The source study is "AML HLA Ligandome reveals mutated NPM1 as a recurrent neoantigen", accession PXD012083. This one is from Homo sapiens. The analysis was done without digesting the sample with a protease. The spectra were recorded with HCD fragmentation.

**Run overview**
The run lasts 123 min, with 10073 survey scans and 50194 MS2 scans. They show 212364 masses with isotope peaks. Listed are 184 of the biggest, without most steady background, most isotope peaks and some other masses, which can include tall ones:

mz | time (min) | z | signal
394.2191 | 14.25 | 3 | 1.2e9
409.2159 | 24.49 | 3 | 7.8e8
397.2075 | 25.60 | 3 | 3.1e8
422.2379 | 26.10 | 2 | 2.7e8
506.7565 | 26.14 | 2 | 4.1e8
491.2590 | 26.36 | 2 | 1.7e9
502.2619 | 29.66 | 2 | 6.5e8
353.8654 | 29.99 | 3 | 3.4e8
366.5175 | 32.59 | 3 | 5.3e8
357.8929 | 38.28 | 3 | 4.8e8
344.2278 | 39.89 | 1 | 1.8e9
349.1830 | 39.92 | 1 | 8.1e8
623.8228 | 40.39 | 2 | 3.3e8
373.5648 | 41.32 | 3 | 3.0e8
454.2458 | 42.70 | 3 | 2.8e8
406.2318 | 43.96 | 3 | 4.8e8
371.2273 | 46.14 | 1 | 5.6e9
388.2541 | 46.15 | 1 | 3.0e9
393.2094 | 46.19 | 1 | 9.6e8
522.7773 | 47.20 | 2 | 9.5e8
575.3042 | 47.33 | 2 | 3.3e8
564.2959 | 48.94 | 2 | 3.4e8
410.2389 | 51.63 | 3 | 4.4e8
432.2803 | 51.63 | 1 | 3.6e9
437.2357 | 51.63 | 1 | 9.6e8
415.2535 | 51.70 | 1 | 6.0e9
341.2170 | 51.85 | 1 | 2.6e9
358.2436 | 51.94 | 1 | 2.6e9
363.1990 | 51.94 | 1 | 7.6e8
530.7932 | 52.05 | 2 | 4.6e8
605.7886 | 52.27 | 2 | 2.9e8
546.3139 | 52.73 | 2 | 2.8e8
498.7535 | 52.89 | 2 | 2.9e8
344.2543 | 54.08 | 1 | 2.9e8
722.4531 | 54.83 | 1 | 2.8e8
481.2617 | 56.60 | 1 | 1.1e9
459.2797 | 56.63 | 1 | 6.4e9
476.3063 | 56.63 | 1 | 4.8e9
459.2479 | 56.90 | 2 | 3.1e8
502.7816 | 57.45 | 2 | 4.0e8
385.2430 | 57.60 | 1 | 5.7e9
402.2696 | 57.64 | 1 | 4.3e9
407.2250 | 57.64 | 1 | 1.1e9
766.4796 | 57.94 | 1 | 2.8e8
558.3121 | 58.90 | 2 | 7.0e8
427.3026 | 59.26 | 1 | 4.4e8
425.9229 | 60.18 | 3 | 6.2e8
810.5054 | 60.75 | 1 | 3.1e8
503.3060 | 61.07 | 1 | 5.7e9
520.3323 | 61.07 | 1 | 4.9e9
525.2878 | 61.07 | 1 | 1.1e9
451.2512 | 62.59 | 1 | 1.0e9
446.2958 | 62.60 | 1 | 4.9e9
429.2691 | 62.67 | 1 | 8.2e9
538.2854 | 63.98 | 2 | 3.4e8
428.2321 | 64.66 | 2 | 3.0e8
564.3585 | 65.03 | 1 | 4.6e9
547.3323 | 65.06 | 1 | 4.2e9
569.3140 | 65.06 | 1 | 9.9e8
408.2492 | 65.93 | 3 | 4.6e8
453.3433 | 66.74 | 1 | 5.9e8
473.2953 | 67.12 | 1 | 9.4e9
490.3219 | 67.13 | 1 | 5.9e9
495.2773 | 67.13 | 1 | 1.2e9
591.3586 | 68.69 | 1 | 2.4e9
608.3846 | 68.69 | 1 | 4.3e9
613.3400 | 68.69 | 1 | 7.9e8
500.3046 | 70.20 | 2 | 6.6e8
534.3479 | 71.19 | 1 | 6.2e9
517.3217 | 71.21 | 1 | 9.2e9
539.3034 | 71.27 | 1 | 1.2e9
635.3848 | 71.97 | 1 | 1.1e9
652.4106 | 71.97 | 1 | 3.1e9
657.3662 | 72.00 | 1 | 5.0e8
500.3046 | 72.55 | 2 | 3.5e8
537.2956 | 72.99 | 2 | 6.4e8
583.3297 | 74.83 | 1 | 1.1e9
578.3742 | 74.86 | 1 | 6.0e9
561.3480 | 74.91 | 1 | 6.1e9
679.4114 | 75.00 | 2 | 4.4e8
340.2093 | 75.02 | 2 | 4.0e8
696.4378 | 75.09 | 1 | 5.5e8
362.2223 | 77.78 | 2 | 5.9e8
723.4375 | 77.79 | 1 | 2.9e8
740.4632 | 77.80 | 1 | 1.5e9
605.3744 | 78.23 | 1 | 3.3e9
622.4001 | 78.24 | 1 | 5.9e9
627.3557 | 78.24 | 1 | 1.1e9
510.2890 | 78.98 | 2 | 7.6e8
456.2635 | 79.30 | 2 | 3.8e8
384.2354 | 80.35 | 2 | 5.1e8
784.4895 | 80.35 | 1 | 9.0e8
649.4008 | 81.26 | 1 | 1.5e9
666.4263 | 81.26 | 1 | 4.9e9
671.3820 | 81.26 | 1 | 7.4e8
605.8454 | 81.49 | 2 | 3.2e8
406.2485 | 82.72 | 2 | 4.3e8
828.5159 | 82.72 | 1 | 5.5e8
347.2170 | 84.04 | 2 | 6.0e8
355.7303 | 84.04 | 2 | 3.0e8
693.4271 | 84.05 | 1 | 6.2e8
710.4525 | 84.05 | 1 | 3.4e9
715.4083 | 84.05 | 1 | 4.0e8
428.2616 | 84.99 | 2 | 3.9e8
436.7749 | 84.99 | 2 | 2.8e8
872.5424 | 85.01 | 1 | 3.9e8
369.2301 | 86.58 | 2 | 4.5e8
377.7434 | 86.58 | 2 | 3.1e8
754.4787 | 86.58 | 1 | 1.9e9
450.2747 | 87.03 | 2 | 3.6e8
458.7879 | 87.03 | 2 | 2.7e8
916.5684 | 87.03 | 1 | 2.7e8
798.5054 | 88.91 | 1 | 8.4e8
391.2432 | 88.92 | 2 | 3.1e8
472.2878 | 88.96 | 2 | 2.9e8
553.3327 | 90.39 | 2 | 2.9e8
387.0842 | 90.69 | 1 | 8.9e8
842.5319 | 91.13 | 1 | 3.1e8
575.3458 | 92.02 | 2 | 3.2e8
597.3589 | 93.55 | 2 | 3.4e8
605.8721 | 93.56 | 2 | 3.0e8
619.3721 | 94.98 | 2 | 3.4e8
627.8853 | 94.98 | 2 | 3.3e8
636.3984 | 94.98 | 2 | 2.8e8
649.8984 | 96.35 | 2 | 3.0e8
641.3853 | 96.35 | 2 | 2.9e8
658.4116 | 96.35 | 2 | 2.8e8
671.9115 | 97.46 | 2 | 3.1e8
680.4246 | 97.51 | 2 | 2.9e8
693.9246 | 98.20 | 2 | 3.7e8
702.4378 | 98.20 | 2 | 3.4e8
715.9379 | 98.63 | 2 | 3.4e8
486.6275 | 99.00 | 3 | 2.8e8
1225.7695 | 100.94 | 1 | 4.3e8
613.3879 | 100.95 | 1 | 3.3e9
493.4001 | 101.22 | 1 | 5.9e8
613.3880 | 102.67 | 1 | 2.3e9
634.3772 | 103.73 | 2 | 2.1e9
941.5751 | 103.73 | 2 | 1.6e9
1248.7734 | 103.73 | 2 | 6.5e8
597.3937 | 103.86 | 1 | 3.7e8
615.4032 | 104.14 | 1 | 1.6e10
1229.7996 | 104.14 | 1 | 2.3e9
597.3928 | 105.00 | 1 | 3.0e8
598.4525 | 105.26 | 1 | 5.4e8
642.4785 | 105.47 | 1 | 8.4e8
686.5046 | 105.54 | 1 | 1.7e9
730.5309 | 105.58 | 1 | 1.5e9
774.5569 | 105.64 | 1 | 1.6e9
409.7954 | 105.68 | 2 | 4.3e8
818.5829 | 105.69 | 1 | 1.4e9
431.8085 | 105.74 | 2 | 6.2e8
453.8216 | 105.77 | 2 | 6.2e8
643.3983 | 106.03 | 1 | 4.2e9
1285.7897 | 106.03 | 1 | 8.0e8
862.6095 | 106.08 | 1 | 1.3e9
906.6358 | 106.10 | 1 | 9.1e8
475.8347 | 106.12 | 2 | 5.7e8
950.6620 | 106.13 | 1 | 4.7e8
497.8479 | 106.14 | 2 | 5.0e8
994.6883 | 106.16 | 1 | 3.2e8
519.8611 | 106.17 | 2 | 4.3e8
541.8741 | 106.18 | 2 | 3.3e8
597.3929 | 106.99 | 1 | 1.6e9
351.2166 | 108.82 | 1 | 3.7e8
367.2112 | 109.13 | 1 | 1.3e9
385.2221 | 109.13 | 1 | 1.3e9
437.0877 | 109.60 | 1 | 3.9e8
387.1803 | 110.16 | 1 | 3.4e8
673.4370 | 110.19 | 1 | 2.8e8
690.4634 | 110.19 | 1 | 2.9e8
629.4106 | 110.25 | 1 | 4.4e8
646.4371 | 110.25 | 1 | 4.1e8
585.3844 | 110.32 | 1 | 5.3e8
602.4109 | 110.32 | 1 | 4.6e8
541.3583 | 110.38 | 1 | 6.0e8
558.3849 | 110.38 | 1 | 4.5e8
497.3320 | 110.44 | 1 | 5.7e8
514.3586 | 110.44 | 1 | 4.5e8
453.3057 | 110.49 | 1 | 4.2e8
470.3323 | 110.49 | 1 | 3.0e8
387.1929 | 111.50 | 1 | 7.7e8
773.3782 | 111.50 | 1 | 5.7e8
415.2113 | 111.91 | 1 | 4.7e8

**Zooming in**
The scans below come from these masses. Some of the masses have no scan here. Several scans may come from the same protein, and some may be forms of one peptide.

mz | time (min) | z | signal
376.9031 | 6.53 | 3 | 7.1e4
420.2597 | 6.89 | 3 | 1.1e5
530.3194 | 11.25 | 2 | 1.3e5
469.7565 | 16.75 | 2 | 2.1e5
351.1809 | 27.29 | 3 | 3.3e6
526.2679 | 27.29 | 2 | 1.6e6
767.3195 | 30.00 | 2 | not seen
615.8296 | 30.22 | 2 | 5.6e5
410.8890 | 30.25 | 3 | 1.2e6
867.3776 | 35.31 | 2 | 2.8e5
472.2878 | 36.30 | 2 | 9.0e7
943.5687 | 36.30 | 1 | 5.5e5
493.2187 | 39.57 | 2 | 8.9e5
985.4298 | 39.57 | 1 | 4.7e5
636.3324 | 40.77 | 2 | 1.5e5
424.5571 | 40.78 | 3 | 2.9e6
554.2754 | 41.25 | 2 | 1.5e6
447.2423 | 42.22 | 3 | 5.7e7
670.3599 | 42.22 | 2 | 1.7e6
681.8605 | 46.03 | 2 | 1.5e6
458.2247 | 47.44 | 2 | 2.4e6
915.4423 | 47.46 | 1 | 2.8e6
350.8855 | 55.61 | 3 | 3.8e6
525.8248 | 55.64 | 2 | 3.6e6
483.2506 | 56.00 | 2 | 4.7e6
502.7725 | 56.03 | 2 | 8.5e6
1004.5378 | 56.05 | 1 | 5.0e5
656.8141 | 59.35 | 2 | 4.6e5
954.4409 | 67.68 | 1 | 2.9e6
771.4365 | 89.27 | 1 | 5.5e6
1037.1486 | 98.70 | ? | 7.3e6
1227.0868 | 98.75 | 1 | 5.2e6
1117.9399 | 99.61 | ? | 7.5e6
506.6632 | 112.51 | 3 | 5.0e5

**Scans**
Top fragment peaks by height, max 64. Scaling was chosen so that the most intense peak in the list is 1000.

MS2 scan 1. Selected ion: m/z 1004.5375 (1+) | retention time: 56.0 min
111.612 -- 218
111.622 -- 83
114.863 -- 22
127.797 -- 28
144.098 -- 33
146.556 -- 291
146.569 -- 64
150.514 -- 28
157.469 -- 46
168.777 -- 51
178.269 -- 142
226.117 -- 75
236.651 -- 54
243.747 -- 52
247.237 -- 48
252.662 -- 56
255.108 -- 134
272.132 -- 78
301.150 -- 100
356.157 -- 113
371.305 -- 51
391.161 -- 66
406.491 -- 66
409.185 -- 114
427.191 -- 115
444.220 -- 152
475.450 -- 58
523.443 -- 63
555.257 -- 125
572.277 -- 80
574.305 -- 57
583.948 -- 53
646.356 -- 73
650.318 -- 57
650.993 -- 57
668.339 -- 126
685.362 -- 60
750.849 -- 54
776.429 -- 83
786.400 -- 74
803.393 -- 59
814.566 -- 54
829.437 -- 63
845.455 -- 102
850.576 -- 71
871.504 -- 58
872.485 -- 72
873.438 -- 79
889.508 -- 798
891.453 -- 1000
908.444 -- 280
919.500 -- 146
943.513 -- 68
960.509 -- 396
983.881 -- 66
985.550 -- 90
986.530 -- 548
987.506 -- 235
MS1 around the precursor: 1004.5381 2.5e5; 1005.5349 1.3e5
Matched peaks: 889.508 is y8; 272.132 is b2; 444.220 is b4; 572.277 is b5; 685.362 is b6; 786.400 is b7; 873.438 is b8; 871.504 is y8-18; 872.485 is y8-17; 427.191 is b4-17; 555.257 is b5-17; 668.339 is b6-17; 986.530 is precursor-18; 987.506 is precursor-17; 301.150 is TAQ internal
Candidates, best first:
* DRTAQLTSL (prob. 99%)

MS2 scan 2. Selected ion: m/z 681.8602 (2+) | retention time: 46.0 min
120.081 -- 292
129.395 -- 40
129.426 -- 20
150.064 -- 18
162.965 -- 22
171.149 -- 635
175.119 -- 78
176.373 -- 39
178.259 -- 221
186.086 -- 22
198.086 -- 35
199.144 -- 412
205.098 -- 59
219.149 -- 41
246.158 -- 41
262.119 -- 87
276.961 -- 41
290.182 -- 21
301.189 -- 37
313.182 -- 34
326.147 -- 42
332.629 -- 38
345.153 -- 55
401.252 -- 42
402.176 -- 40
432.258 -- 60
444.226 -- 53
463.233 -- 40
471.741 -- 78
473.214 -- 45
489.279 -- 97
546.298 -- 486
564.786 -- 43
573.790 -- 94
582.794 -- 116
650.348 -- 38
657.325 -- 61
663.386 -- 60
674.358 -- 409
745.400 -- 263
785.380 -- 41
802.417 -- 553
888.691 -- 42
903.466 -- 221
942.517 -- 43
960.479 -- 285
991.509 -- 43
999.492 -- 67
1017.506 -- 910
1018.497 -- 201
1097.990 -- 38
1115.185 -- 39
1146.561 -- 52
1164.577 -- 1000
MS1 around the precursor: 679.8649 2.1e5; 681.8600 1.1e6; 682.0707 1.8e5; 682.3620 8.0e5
Matched peaks: 175.119 is y1; 246.158 is y2; 432.258 is y4; 489.279 is y5; 546.298 is y6; 674.358 is y7; 745.400 is y8; 802.417 is y9; 903.466 is y10; 960.479 is y11; 1017.506 is y12; 1164.577 is y13; 582.794 is y13^2; 199.144 is b2; 1018.497 is b12; 657.325 is y7-17; 471.741 is y11-18^2; 999.492 is y12-18; 1146.561 is y13-18; 573.790 is y13-18^2; 171.149 is a2; 186.086 is QG internal; 205.098 is FG internal; 262.119 is FGG internal; 120.081 is imm F
Candidates, best first:
* VVFGGTGAQGGSVAR (prob. 99%)

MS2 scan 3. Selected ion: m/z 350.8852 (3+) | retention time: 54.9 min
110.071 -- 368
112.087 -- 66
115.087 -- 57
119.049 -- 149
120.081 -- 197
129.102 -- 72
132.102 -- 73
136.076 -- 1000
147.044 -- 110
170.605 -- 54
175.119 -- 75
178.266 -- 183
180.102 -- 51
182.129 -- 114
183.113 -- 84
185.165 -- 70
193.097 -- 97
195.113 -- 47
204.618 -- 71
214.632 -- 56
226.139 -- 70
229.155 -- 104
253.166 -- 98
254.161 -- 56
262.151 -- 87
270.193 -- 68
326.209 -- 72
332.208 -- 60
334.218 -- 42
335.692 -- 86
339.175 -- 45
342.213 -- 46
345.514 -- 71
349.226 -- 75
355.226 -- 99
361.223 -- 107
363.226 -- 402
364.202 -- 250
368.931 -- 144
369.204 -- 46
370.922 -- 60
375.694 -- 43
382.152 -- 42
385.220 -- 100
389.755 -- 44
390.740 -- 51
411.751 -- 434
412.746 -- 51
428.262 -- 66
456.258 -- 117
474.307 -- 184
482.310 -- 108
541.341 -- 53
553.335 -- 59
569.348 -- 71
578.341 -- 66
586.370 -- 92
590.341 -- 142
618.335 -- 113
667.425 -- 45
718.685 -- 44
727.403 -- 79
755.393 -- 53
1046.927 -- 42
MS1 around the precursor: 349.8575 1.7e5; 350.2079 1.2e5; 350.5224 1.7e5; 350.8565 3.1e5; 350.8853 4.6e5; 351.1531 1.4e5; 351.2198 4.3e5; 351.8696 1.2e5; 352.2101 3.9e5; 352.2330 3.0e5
Matched peaks: 132.102 is y1; 229.155 is y2; 326.209 is y3; 482.310 is y4; 270.193 is b2; 385.220 is b3; 456.258 is b4; 569.348 is b5; 363.226 is b6^2; 411.751 is b7^2; 253.166 is b2-17; 428.262 is a4; 112.087 is imm R-17
Candidates, best first:
* IRDALRPPL (prob. 99%)

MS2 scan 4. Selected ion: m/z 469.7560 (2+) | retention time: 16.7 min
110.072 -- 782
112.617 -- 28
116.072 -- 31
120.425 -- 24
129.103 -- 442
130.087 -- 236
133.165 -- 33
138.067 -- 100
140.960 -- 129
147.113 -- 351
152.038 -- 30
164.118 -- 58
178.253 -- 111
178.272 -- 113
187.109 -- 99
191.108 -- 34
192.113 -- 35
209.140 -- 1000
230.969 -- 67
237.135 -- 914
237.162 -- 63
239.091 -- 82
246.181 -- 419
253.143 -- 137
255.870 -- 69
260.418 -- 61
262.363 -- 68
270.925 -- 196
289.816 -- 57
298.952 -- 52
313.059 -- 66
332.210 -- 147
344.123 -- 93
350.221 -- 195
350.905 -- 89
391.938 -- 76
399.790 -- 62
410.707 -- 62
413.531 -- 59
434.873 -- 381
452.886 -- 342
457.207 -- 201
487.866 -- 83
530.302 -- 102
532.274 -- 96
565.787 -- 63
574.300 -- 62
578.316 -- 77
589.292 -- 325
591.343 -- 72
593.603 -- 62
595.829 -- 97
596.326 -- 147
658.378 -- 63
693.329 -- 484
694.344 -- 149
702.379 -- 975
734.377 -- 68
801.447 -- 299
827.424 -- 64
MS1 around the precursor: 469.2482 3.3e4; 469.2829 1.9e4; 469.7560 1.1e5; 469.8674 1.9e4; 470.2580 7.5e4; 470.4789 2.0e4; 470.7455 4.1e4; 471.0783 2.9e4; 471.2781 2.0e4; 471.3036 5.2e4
Matched peaks: 147.113 is y1; 246.181 is y2; 532.274 is y5; 589.292 is y6; 702.379 is y7; 801.447 is y8; 237.135 is b2; 350.221 is b3; 693.329 is b7; 129.103 is y1-18; 130.087 is y1-17; 332.210 is b3-18; 209.140 is a2; 344.123 is GGND internal; 110.072 is imm H
Candidates, best first:
* HVIGGNDVK (prob. 99%)

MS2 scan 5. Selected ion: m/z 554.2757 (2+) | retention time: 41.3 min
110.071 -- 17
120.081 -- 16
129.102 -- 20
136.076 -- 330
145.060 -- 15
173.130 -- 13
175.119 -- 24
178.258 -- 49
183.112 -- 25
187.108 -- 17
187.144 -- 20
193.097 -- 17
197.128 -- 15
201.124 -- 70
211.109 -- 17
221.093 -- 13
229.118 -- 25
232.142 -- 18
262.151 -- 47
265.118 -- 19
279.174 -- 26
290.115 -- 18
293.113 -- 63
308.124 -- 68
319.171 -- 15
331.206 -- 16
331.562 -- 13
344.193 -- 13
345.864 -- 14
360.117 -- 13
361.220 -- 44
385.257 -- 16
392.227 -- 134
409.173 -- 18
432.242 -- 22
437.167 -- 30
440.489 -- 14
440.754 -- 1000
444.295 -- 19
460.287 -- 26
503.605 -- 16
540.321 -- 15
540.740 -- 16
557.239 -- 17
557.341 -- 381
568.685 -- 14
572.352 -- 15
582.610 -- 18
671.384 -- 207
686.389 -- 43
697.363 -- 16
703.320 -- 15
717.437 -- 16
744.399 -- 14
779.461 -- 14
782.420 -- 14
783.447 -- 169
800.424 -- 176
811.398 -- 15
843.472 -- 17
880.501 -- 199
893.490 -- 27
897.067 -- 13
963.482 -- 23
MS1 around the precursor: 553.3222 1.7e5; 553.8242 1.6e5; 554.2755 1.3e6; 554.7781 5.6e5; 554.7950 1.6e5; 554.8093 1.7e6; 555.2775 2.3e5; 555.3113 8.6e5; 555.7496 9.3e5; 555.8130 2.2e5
Matched peaks: 175.119 is y1; 262.151 is y2; 361.220 is y3; 460.287 is y4; 557.341 is y5; 279.174 is y5^2; 671.384 is y6; 800.424 is y7; 963.482 is y8; 145.060 is b2; 308.124 is b3; 437.167 is b4; 344.193 is y3-17; 782.420 is y7-18; 290.115 is b3-18; 409.173 is a4; 136.076 is imm Y
Candidates, best first:
* SGYENPVVSR (prob. 99%)

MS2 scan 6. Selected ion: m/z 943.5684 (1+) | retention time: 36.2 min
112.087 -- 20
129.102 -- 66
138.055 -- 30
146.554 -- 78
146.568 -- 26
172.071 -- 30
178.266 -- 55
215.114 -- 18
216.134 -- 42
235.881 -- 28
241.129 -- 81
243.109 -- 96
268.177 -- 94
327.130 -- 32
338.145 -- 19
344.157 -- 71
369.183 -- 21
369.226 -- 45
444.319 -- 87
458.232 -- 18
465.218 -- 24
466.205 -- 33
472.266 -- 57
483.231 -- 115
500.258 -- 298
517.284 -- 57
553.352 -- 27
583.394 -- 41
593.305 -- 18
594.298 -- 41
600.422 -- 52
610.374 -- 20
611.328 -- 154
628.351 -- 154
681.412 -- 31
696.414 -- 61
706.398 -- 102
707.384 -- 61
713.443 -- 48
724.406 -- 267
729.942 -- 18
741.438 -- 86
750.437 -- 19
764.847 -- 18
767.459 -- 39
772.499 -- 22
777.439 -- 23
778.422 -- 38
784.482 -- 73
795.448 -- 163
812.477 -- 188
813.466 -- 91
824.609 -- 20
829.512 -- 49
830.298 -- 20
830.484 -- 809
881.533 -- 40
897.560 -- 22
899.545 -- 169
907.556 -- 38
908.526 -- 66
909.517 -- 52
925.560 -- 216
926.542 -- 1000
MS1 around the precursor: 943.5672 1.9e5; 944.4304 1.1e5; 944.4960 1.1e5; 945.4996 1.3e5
Matched peaks: 444.319 is y4; 600.422 is y5; 772.499 is y7; 829.512 is y8; 172.071 is b2; 243.109 is b3; 344.157 is b4; 500.258 is b5; 628.351 is b6; 741.438 is b7; 812.477 is b8; 583.394 is y5-17; 327.130 is b4-17; 483.231 is b5-17; 611.328 is b6-17; 724.406 is b7-17; 795.448 is b8-17; 215.114 is a3; 472.266 is a5; 713.443 is a7; 784.482 is a8; 925.560 is precursor-18; 926.542 is precursor-17; 112.087 is imm R-17
Candidates, best first:
* NGATRKLAL (prob. 99%)

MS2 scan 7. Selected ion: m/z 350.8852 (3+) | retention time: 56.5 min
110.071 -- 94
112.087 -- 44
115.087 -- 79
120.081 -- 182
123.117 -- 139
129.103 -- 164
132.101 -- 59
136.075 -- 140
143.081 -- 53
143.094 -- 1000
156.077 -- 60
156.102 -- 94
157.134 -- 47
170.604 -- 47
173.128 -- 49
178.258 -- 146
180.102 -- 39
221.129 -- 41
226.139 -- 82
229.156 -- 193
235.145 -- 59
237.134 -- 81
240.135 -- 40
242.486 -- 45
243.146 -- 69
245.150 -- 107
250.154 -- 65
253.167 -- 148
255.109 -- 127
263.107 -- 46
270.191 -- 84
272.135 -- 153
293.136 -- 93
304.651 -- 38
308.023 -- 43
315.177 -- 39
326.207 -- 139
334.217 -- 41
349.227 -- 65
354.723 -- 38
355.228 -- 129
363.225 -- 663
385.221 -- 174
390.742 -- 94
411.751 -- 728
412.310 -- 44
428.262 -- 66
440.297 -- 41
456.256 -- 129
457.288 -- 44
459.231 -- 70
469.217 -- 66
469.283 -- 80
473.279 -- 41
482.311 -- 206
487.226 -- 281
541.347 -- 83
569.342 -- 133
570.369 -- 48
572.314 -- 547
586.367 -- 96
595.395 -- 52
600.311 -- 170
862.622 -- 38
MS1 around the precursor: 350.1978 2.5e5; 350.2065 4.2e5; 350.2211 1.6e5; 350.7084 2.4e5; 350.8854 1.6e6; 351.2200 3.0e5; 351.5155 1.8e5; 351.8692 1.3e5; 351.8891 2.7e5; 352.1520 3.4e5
The same precursor as scan 3, but 2 min later. The peaks in common include scan 3's b4, b5, b6^2, b7^2, y1, y2, y3 and y4.
Matched peaks: 132.101 is y1; 229.156 is y2; 326.207 is y3; 482.311 is y4; 595.395 is y5; 469.283 is y8^2; 270.191 is b2; 385.221 is b3; 456.256 is b4; 569.342 is b5; 363.225 is b6^2; 411.751 is b7^2; 253.167 is b2-17; 428.262 is a4; 541.347 is a5; 112.087 is imm R-17
Candidates, best first:
* IRDALRPPL (prob. 99%)

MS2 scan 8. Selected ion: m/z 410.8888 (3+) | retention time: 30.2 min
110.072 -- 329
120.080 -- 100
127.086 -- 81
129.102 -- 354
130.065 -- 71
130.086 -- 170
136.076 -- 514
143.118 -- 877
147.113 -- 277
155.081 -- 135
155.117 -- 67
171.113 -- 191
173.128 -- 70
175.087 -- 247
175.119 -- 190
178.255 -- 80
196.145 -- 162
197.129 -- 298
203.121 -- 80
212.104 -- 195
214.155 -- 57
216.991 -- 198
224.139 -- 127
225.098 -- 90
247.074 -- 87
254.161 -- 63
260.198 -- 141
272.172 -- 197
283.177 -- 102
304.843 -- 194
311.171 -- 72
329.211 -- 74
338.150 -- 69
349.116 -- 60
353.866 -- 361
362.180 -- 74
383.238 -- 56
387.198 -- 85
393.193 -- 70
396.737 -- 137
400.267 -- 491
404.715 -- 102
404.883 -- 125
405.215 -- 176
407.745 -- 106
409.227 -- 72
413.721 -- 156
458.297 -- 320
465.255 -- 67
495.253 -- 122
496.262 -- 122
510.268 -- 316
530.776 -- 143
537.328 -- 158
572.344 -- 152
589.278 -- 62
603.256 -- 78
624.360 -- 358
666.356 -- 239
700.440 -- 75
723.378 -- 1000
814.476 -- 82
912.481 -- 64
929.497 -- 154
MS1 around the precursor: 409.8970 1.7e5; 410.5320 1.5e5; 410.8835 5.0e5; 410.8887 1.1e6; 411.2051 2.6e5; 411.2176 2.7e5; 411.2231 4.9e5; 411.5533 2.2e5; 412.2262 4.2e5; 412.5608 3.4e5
Matched peaks: 147.113 is y1; 260.198 is y2; 458.297 is y4; 572.344 is y5; 700.440 is y6; 814.476 is y7; 407.745 is y7^2; 929.497 is y8; 465.255 is y8^2; 530.776 is y9^2; 171.113 is b2; 129.102 is y1-18; 130.086 is y1-17; 912.481 is y8-17; 143.118 is a2; 404.883 is precursor-18^3; 405.215 is precursor-17^3
Candidates, best first:
* AVMDNKNPTIK (prob. 99%)

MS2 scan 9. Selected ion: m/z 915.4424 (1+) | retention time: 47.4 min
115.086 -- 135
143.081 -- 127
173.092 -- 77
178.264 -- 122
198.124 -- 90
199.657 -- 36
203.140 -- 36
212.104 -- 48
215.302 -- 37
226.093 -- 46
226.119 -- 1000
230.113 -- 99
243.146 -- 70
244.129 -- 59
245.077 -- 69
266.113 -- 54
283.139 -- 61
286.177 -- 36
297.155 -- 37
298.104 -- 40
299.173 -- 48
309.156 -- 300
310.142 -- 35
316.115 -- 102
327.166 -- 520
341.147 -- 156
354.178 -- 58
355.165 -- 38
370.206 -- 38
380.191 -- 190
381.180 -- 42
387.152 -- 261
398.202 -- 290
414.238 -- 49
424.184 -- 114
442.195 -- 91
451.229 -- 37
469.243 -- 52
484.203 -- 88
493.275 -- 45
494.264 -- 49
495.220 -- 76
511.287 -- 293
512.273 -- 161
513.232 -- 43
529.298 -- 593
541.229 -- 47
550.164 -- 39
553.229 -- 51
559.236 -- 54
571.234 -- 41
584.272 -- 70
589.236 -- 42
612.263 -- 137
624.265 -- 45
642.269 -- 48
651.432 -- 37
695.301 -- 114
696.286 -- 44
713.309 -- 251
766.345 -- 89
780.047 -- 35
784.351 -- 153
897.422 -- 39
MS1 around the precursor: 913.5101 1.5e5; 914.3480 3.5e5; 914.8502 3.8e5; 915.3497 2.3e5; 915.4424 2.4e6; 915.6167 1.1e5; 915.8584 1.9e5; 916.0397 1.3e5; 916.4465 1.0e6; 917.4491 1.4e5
Matched peaks: 203.140 is y2; 529.298 is y6; 316.115 is b3; 387.152 is b4; 484.203 is b5; 571.234 is b6; 642.269 is b7; 713.309 is b8; 784.351 is b9; 414.238 is y5-18; 511.287 is y6-18; 553.229 is b6-18; 624.265 is b7-18; 695.301 is b8-18; 766.345 is b9-18; 897.422 is precursor-18; 212.104 is SAA-18 internal; 226.119 is GAP internal; 230.113 is SAA internal; 327.166 is APSA internal; 398.202 is PSAAA internal
Candidates, best first:
* EEGAPSAAAL (prob. 99%)

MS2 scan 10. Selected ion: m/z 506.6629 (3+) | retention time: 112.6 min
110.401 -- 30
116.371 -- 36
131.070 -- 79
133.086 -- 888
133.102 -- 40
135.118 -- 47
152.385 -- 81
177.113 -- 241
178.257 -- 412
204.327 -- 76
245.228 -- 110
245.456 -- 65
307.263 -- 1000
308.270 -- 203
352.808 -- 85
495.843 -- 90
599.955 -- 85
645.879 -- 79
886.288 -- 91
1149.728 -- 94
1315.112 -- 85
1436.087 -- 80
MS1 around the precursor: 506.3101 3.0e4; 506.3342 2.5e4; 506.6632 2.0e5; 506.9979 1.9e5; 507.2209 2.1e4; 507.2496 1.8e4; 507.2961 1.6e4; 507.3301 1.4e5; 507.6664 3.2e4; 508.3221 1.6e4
Matched peaks: no ion series assigned
Candidates, best first: none found

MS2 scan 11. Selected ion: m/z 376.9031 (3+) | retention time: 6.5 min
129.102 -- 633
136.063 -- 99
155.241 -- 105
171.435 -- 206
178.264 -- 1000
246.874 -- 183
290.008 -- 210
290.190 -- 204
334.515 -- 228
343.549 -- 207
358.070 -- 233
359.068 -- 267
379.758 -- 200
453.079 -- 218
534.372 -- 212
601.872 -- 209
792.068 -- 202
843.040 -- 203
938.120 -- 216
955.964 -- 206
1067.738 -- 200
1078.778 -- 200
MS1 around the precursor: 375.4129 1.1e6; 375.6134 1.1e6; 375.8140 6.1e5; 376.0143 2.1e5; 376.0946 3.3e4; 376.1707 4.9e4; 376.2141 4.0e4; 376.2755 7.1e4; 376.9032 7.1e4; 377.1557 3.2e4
Matched peaks: no ion series assigned
Candidates, best first: unassigned

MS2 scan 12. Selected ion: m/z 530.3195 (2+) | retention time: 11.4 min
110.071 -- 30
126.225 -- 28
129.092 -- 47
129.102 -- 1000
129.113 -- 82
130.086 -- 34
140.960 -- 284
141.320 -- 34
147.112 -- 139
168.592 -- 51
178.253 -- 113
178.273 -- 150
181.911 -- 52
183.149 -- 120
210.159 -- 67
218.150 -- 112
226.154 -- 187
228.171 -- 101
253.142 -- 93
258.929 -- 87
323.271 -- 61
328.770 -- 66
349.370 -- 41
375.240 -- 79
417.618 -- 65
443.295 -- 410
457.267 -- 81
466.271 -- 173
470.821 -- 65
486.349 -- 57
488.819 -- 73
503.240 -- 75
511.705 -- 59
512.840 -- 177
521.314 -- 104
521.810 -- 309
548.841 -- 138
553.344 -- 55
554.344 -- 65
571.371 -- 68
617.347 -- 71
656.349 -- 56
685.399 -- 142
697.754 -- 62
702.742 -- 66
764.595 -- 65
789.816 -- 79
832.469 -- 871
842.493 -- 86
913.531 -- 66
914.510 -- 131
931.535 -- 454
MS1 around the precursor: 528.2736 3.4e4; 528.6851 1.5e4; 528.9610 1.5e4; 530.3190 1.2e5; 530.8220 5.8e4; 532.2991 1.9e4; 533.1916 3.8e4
Matched peaks: 147.112 is y1; 218.150 is y2; 443.295 is y4; 685.399 is y6; 832.469 is y7; 931.535 is y8; 466.271 is y8^2; 228.171 is b2; 375.240 is b3; 617.347 is b5; 842.493 is b7; 913.531 is b8; 457.267 is b8^2; 129.102 is y1-18; 130.086 is y1-17; 914.510 is y8-17; 210.159 is b2-18; 521.314 is precursor-18^2; 521.810 is precursor-17^2; 226.154 is PK internal
Candidates, best first:
* KVFNQPKAK (prob. 99%)

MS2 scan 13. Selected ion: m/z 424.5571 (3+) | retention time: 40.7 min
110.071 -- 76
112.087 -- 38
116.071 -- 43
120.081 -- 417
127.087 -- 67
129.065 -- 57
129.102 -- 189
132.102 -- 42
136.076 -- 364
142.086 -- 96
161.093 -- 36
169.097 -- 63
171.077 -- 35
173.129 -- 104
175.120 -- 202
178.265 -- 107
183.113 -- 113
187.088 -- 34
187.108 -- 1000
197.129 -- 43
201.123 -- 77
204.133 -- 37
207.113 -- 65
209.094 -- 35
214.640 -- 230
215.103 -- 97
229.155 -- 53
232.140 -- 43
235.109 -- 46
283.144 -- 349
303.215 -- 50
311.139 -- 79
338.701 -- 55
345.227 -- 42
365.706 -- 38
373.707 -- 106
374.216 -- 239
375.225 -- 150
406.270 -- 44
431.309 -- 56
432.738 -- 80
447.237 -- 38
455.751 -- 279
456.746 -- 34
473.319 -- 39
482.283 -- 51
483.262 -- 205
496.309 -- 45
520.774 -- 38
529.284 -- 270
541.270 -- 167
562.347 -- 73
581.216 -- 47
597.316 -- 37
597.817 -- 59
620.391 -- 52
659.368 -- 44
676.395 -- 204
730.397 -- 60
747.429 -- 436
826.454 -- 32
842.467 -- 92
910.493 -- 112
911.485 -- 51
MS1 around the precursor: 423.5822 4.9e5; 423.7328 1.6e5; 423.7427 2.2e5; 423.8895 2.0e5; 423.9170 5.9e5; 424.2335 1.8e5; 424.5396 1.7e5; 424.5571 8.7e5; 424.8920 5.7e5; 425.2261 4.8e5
Matched peaks: 175.120 is y1; 303.215 is y2; 431.309 is y3; 562.347 is y4; 676.395 is y5; 338.701 is y5^2; 747.429 is y6; 374.216 is y6^2; 910.493 is y7; 455.751 is y7^2; 529.284 is y8^2; 215.103 is b2; 659.368 is y5-17; 730.397 is y6-17; 365.706 is y6-17^2; 447.237 is y7-17^2; 520.774 is y8-17^2; 187.108 is a2; 207.113 is YA-28 internal; 235.109 is YA internal; 283.144 is FY-28 internal; 311.139 is FY internal; 112.087 is imm R-17; 120.081 is imm F; 136.076 is imm Y
Candidates, best first:
* DVFYANMKKR (prob. 99%)

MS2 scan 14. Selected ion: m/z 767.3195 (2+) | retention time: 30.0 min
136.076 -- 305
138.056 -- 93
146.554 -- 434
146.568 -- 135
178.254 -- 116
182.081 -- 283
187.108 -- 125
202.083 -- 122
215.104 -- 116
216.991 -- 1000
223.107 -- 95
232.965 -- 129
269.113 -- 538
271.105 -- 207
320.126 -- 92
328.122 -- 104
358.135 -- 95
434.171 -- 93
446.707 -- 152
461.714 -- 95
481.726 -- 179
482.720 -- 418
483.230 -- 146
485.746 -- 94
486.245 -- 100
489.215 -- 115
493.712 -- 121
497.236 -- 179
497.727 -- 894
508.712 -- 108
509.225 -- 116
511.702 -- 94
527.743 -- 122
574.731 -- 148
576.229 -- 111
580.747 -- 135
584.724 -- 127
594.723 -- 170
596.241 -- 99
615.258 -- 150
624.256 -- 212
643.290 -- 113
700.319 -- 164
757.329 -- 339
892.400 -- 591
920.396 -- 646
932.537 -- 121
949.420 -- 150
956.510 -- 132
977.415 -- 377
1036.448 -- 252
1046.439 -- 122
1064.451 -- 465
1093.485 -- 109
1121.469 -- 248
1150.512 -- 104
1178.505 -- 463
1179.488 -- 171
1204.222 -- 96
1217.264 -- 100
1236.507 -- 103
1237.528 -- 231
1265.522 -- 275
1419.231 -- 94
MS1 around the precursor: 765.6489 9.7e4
Matched peaks: 182.081 is y1; 269.113 is y2; 643.290 is b9; 700.319 is b10; 757.329 is b11; 920.396 is b12; 977.415 is b13; 489.215 is b13^2; 1064.451 is b14; 1121.469 is b15; 1178.505 is b16; 1265.522 is b17; 1046.439 is b14-18; 580.747 is b16-18^2; 624.256 is b17-18^2; 892.400 is a12; 949.420 is a13; 1036.448 is a14; 1237.528 is a17; 202.083 is GGS internal; 136.076 is imm Y
Candidates, best first:
* GGGSRGGGGGGYGSGGSSY (prob. 99%)

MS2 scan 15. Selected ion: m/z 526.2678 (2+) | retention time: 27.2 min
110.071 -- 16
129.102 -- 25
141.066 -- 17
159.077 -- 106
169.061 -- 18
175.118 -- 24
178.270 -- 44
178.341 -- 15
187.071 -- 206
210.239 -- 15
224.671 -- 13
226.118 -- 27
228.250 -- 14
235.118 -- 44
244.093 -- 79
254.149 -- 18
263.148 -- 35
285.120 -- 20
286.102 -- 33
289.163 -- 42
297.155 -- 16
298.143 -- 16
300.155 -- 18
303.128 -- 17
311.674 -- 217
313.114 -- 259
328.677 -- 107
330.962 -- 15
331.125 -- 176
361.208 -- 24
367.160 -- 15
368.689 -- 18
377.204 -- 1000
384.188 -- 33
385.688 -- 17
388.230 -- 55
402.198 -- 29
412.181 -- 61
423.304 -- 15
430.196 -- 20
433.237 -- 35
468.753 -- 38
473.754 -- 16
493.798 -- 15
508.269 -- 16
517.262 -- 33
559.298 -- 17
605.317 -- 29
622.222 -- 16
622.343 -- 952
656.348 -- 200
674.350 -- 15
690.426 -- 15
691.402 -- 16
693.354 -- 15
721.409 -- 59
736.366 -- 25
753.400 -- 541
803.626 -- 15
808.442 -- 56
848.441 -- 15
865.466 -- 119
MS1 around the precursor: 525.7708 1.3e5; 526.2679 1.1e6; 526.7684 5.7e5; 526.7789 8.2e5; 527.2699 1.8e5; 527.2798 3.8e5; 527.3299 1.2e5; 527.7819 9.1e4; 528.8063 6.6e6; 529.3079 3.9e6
Matched peaks: 175.118 is y1; 289.163 is y2; 388.230 is y3; 622.343 is y5; 311.674 is y5^2; 721.409 is y6; 361.208 is y6^2; 808.442 is y7; 865.466 is y8; 433.237 is y8^2; 468.753 is y9^2; 187.071 is b2; 244.093 is b3; 331.125 is b4; 430.196 is b5; 508.269 is y4-17; 605.317 is y5-17; 848.441 is y8-17; 169.061 is b2-18; 313.114 is b4-18; 412.181 is b5-18; 159.077 is a2; 303.128 is a4; 402.198 is a5; 517.262 is precursor-18^2; 235.118 is PH internal; 110.071 is imm H
Candidates, best first:
* DAGSVPHVNR (prob. 99%)

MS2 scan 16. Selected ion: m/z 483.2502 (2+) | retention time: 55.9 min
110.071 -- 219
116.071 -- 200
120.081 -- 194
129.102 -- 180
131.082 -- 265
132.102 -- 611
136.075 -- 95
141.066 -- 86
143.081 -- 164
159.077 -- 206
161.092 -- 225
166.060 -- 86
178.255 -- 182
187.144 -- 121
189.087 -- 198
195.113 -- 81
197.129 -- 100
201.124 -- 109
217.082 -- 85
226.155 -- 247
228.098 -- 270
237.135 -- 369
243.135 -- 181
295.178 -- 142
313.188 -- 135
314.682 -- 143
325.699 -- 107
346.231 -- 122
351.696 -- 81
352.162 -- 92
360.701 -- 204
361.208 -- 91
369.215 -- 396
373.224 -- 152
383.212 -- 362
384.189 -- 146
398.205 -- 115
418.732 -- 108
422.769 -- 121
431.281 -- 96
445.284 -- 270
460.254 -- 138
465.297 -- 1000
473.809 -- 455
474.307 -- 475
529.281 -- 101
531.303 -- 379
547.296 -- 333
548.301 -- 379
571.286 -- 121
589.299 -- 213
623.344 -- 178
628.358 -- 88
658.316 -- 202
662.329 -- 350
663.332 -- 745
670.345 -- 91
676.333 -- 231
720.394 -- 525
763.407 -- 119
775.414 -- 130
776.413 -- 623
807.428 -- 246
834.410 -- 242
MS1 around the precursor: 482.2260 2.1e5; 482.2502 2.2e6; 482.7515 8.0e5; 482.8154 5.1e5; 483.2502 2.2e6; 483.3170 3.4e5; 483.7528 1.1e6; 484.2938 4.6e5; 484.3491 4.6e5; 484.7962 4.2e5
Matched peaks: 132.102 is y1; 623.344 is y5; 720.394 is y6; 360.701 is y6^2; 807.428 is y7; 159.077 is b2; 834.410 is b8; 243.135 is y2-18; 351.696 is y6-18^2; 141.066 is b2-18; 228.098 is b3-18; 131.082 is a2; 295.178 is SPK-18 internal; 313.188 is SPK internal; 373.224 is PKF internal; 460.254 is SPKF internal; 589.299 is PKFSE internal; 120.081 is imm F
Candidates, best first:
* ASSPKFSEL (prob. 98%)

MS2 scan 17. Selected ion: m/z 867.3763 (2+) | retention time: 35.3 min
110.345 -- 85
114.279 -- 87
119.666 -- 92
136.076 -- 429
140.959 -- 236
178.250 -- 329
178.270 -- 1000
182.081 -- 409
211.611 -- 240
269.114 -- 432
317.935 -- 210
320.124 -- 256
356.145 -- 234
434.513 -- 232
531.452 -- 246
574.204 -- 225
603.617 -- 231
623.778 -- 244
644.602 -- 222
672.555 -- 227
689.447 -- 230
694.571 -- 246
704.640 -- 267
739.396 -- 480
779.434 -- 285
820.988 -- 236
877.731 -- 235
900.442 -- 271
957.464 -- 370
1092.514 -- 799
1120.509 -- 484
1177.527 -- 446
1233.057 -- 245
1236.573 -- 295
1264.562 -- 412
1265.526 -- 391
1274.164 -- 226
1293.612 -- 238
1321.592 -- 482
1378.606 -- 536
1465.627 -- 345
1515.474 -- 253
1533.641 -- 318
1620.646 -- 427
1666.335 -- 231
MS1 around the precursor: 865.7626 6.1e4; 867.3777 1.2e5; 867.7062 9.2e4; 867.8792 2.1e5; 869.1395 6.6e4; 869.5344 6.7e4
Against scan 14, the neutral mass is about 200.11 Da heavier. The peaks in common include that scan's y1 and y2. Moved by the same mass: that scan's b10 to 900.442 (b12 here), b11 to 957.464 (b13 here), b12 to 1120.509 (b14 here), b13 to 1177.527 (b15 here), b14 to 1264.562 (b16 here).
Matched peaks: 182.081 is y1; 269.114 is y2; 356.145 is y3; 1533.641 is y19; 1620.646 is y20; 900.442 is b12; 957.464 is b13; 1120.509 is b14; 1177.527 is b15; 1264.562 is b16; 1321.592 is b17; 1378.606 is b18; 1465.627 is b19; 623.778 is b16-18^2; 1092.514 is a14; 1236.573 is a16; 136.076 is imm Y
Candidates, best first:
* ISGGGSRGGGGGGYGSGGSSY (prob. 99%)

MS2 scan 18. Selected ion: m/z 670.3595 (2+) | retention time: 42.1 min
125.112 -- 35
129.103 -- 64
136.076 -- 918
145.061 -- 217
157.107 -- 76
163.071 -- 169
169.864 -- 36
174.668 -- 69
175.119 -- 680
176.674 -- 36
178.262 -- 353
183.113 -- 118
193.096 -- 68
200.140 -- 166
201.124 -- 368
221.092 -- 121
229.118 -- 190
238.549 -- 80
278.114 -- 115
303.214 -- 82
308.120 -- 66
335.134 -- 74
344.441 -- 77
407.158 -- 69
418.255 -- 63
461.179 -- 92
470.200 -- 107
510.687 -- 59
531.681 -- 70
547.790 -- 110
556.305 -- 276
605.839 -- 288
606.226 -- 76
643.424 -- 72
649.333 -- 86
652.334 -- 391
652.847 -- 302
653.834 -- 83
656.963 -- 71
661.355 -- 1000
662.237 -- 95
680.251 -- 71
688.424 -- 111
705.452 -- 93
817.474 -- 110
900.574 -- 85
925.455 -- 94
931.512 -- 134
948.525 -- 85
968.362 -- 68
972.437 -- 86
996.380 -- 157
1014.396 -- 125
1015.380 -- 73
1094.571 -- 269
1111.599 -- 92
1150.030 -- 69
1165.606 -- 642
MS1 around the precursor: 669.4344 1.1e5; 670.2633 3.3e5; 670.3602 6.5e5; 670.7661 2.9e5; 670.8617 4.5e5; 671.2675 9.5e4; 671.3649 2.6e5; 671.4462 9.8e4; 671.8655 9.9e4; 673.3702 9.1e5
Matched peaks: 175.119 is y1; 303.214 is y2; 705.452 is y5; 1111.599 is y8; 556.305 is y8^2; 605.839 is y9^2; 229.118 is b2; 1165.606 is b9; 157.107 is y1-18; 688.424 is y5-17; 817.474 is y6-17; 931.512 is y7-17; 1094.571 is y8-17; 547.790 is y8-17^2; 201.124 is a2; 661.355 is precursor-18^2; 278.114 is YN internal; 407.158 is YNE internal; 136.076 is imm Y
Candidates, best first:
* EVYNEFVRKR (prob. 99%)

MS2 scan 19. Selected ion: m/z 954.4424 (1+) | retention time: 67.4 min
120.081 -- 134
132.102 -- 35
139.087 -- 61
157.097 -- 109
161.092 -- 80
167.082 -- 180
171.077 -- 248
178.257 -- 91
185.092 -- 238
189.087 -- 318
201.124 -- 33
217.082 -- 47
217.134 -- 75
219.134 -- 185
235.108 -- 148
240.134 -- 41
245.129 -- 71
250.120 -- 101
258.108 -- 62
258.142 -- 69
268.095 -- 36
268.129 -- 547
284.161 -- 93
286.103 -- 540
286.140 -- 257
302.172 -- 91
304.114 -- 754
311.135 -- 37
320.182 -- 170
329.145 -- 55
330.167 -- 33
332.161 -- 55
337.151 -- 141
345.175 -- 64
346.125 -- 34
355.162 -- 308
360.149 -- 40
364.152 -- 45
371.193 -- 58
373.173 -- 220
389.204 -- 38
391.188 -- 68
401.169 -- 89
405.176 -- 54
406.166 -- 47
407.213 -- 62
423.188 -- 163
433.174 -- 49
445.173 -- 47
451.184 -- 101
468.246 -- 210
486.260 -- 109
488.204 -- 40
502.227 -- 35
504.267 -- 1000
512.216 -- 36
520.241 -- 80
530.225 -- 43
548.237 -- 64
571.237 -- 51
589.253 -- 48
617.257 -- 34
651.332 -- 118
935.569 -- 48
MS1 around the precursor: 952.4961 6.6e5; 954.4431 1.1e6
Matched peaks: 132.102 is y1; 219.134 is y2; 320.182 is y3; 407.213 is y4; 504.267 is y5; 651.332 is y6; 189.087 is b2; 304.114 is b3; 451.184 is b4; 548.237 is b5; 201.124 is y2-18; 302.172 is y3-18; 389.204 is y4-18; 486.260 is y5-18; 433.174 is b4-18; 530.225 is b5-18; 617.257 is b6-18; 161.092 is a2; 423.188 is a4; 520.241 is a5; 268.129 is PST-18 internal; 286.140 is PST internal; 332.161 is FPS internal; 364.152 is TDF internal; 373.173 is PSTS internal; 120.081 is imm F
Candidates, best first:
* STDFPSTSI (prob. 99%)

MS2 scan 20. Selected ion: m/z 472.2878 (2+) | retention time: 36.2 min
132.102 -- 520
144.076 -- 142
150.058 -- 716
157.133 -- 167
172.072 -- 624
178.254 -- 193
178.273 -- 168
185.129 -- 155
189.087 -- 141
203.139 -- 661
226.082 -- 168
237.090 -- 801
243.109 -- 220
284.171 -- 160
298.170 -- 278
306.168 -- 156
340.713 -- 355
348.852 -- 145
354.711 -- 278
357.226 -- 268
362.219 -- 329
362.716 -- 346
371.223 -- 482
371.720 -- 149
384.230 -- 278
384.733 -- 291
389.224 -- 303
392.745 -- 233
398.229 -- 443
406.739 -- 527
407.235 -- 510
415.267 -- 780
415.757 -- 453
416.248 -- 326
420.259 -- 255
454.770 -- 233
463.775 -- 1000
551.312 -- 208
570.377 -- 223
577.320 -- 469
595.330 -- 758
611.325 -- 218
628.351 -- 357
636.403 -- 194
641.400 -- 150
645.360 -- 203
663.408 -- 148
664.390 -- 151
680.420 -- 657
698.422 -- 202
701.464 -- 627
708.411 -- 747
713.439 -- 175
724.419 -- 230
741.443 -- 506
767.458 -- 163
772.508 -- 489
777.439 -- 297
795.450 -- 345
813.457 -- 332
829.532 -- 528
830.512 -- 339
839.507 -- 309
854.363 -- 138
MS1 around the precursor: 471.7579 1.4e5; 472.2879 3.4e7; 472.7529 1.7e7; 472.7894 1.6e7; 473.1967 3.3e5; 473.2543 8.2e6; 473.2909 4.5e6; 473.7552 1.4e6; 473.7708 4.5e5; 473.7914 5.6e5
Same neutral mass as scan 6, at another charge and at about the same time. The peaks in common include that scan's b2, b3, b6, b7 and y7.
Matched peaks: 132.102 is y1; 203.139 is y2; 701.464 is y6; 772.508 is y7; 829.532 is y8; 415.267 is y8^2; 172.072 is b2; 243.109 is b3; 628.351 is b6; 741.443 is b7; 371.223 is b7^2; 406.739 is b8^2; 185.129 is y2-18; 226.082 is b3-17; 611.325 is b6-17; 306.168 is b6-17^2; 724.419 is b7-17; 362.219 is b7-18^2; 362.716 is b7-17^2; 795.450 is b8-17; 398.229 is b8-17^2; 144.076 is a2; 713.439 is a7; 463.775 is precursor-17^2
Candidates, best first:
* NGATRKLAL (prob. 99%)

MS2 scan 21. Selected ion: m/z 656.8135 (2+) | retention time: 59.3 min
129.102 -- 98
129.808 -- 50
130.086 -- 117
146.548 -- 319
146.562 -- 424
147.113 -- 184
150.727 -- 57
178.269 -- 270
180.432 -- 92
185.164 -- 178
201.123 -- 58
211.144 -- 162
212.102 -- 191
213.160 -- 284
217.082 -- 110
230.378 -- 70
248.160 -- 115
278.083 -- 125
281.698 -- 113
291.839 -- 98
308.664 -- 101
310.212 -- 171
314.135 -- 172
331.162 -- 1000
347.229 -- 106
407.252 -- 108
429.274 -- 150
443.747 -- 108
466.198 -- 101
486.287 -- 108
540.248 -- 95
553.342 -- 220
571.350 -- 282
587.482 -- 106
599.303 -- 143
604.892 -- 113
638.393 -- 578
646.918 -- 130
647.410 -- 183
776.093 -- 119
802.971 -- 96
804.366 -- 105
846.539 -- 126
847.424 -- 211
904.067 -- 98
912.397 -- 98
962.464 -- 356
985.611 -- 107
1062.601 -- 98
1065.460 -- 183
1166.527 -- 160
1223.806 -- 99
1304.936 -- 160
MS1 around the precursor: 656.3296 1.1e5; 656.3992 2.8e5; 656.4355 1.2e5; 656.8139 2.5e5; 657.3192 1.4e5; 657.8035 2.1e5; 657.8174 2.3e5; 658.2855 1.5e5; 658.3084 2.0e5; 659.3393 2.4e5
Matched peaks: 147.113 is y1; 248.160 is y2; 466.198 is y4; 599.303 is y10^2; 217.082 is b2; 847.424 is b7; 962.464 is b8; 1065.460 is b9; 1166.527 is b10; 129.102 is y1-18; 130.086 is y1-17; 308.664 is b5-17^2
Candidates, best first:
* DTIRFVDDCTK (prob. 99%)

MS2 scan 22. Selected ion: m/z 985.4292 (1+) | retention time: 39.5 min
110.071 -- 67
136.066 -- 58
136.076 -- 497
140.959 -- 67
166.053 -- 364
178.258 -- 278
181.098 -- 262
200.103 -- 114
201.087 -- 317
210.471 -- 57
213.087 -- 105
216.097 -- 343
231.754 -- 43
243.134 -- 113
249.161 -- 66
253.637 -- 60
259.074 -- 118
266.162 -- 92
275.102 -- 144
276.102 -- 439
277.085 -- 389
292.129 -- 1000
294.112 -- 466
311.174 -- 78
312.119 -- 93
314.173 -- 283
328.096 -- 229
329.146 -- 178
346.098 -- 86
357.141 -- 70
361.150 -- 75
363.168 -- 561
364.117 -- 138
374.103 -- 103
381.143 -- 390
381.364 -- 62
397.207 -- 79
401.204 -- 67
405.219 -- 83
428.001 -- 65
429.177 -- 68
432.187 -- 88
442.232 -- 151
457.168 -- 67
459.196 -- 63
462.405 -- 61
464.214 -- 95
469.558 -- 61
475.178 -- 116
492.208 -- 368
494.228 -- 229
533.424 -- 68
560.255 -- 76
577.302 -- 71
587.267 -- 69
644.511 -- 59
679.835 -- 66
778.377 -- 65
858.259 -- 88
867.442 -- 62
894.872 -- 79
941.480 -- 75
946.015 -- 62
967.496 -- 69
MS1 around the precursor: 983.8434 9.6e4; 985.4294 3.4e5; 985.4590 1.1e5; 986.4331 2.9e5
Matched peaks: 166.053 is y1; 294.112 is y2; 381.143 is y3; 494.228 is y4; 292.129 is b2; 363.168 is b3; 492.208 is b4; 276.102 is y2-18; 475.178 is b4-17; 464.214 is a4; 314.173 is AEL internal; 329.146 is QAE internal; 401.204 is AELS internal; 442.232 is QAEL internal; 136.076 is imm Y
Candidates, best first:
* YQAELSQM(ox) (prob. 99%)

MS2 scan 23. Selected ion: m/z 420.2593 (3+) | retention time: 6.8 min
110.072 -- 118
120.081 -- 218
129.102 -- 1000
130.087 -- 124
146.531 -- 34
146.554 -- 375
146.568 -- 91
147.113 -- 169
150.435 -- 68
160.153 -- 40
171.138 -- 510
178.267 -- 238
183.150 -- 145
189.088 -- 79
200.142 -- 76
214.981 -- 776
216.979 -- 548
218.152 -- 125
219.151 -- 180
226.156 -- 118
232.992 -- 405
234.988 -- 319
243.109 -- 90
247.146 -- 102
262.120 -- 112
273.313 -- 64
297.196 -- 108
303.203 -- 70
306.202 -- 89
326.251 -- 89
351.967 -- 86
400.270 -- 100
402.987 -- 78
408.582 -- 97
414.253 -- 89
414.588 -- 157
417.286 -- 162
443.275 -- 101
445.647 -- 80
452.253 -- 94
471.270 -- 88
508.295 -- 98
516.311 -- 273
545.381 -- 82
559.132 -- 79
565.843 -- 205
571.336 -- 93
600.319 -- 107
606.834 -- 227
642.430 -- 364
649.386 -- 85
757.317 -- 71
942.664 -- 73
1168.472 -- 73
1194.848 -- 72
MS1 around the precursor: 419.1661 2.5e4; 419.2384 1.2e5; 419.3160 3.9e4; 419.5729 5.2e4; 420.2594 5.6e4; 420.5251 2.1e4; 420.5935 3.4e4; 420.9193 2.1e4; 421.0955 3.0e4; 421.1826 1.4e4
Relative to scan 12, this peptide measures about 199.13 Da heavier. The peaks in common include that scan's y1 and y2. Shifted by that mass, divided by the ion's charge: scan 12's y4 to 642.430 (y6 here), y8^2 to 565.843 (y10^2 here).
Matched peaks: 147.113 is y1; 218.152 is y2; 417.286 is y4; 545.381 is y5; 642.430 is y6; 516.311 is y9^2; 565.843 is y10^2; 129.102 is y1-18; 130.087 is y1-17; 200.142 is y2-18; 471.270 is b4-18; 600.319 is b5-17; 414.588 is precursor-17^3; 297.196 is PKA internal; 120.081 is imm F
Candidates, best first:
* KVFNQPKAKAK (prob. 99%)

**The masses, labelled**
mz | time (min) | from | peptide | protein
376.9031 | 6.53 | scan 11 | unassigned | -
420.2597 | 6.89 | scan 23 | KVFNQPKAKAK | CKAP5
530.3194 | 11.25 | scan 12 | KVFNQPKAK | CKAP5
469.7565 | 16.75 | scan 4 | HVIGGNDVK | PARP14
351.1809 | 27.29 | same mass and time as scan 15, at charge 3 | DAGSVPHVNR | PARP14
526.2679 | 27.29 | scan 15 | DAGSVPHVNR | PARP14
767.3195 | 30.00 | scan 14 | GGGSRGGGGGGYGSGGSSY | KRT1 (or a close relative), a contaminant
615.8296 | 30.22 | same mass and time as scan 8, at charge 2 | AVMDNKNPTIK | CKAP5
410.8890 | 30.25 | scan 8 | AVMDNKNPTIK | CKAP5
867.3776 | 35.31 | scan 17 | ISGGGSRGGGGGGYGSGGSSY | KRT1 (or a close relative), a contaminant
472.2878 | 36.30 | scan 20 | NGATRKLAL | DNAJA1
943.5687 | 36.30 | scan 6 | NGATRKLAL | DNAJA1
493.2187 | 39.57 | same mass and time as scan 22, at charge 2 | YQAELSQM(ox) | KRT1 (or a close relative), a contaminant
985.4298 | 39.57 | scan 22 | YQAELSQM(ox) | KRT1 (or a close relative), a contaminant
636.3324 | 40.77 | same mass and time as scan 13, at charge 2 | DVFYANMKKR | PARP14
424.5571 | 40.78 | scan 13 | DVFYANMKKR | PARP14
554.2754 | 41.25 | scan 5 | SGYENPVVSR | P4HA1
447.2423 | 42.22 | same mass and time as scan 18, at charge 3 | EVYNEFVRKR | DDX10
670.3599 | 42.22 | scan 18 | EVYNEFVRKR | DDX10
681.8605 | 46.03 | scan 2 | VVFGGTGAQGGSVAR | NMRAL1
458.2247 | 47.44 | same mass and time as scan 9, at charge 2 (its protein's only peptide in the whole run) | EEGAPSAAAL | ABCA2 (rests on one peptide)
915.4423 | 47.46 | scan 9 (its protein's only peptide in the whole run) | EEGAPSAAAL | ABCA2 (rests on one peptide)
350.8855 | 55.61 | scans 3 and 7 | IRDALRPPL | CKAP5
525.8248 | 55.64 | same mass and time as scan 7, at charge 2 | IRDALRPPL | CKAP5
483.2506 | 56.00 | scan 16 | ASSPKFSEL | CKAP5
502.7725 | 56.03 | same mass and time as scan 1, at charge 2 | DRTAQLTSL | MTM1 (or a close relative)
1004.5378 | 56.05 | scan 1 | DRTAQLTSL | MTM1 (or a close relative)
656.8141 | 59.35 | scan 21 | DTIRFVDDCTK | PARP14
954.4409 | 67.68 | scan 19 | STDFPSTSI | CREB3L2
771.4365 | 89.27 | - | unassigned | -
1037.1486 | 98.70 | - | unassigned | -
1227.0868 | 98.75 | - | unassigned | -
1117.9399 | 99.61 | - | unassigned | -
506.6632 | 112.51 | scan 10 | unassigned | -

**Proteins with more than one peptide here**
- Scans 3, 7, 8, 12, 16 and 23: 5 peptides of Cytoskeleton-associated protein 5 (CKAP5, Q14008). These scans cover residues 96-106, 195-203, 403-413 and 1700-1708 of its 2032 residues.
- Scans 4, 13, 15 and 21: 4 peptides of Protein mono-ADP-ribosyltransferase PARP14 (PARP14, Q460N5). These scans cover residues 200-210, 1300-1308, 1377-1386 and 1685-1694 of its 1801 residues.
- Scans 14, 17 and 22: 3 peptides of Keratin, type II cytoskeletal 1 (KRT1, P04264), a common contaminant. These scans cover residues 319-326 and 512-532 of its 644 residues.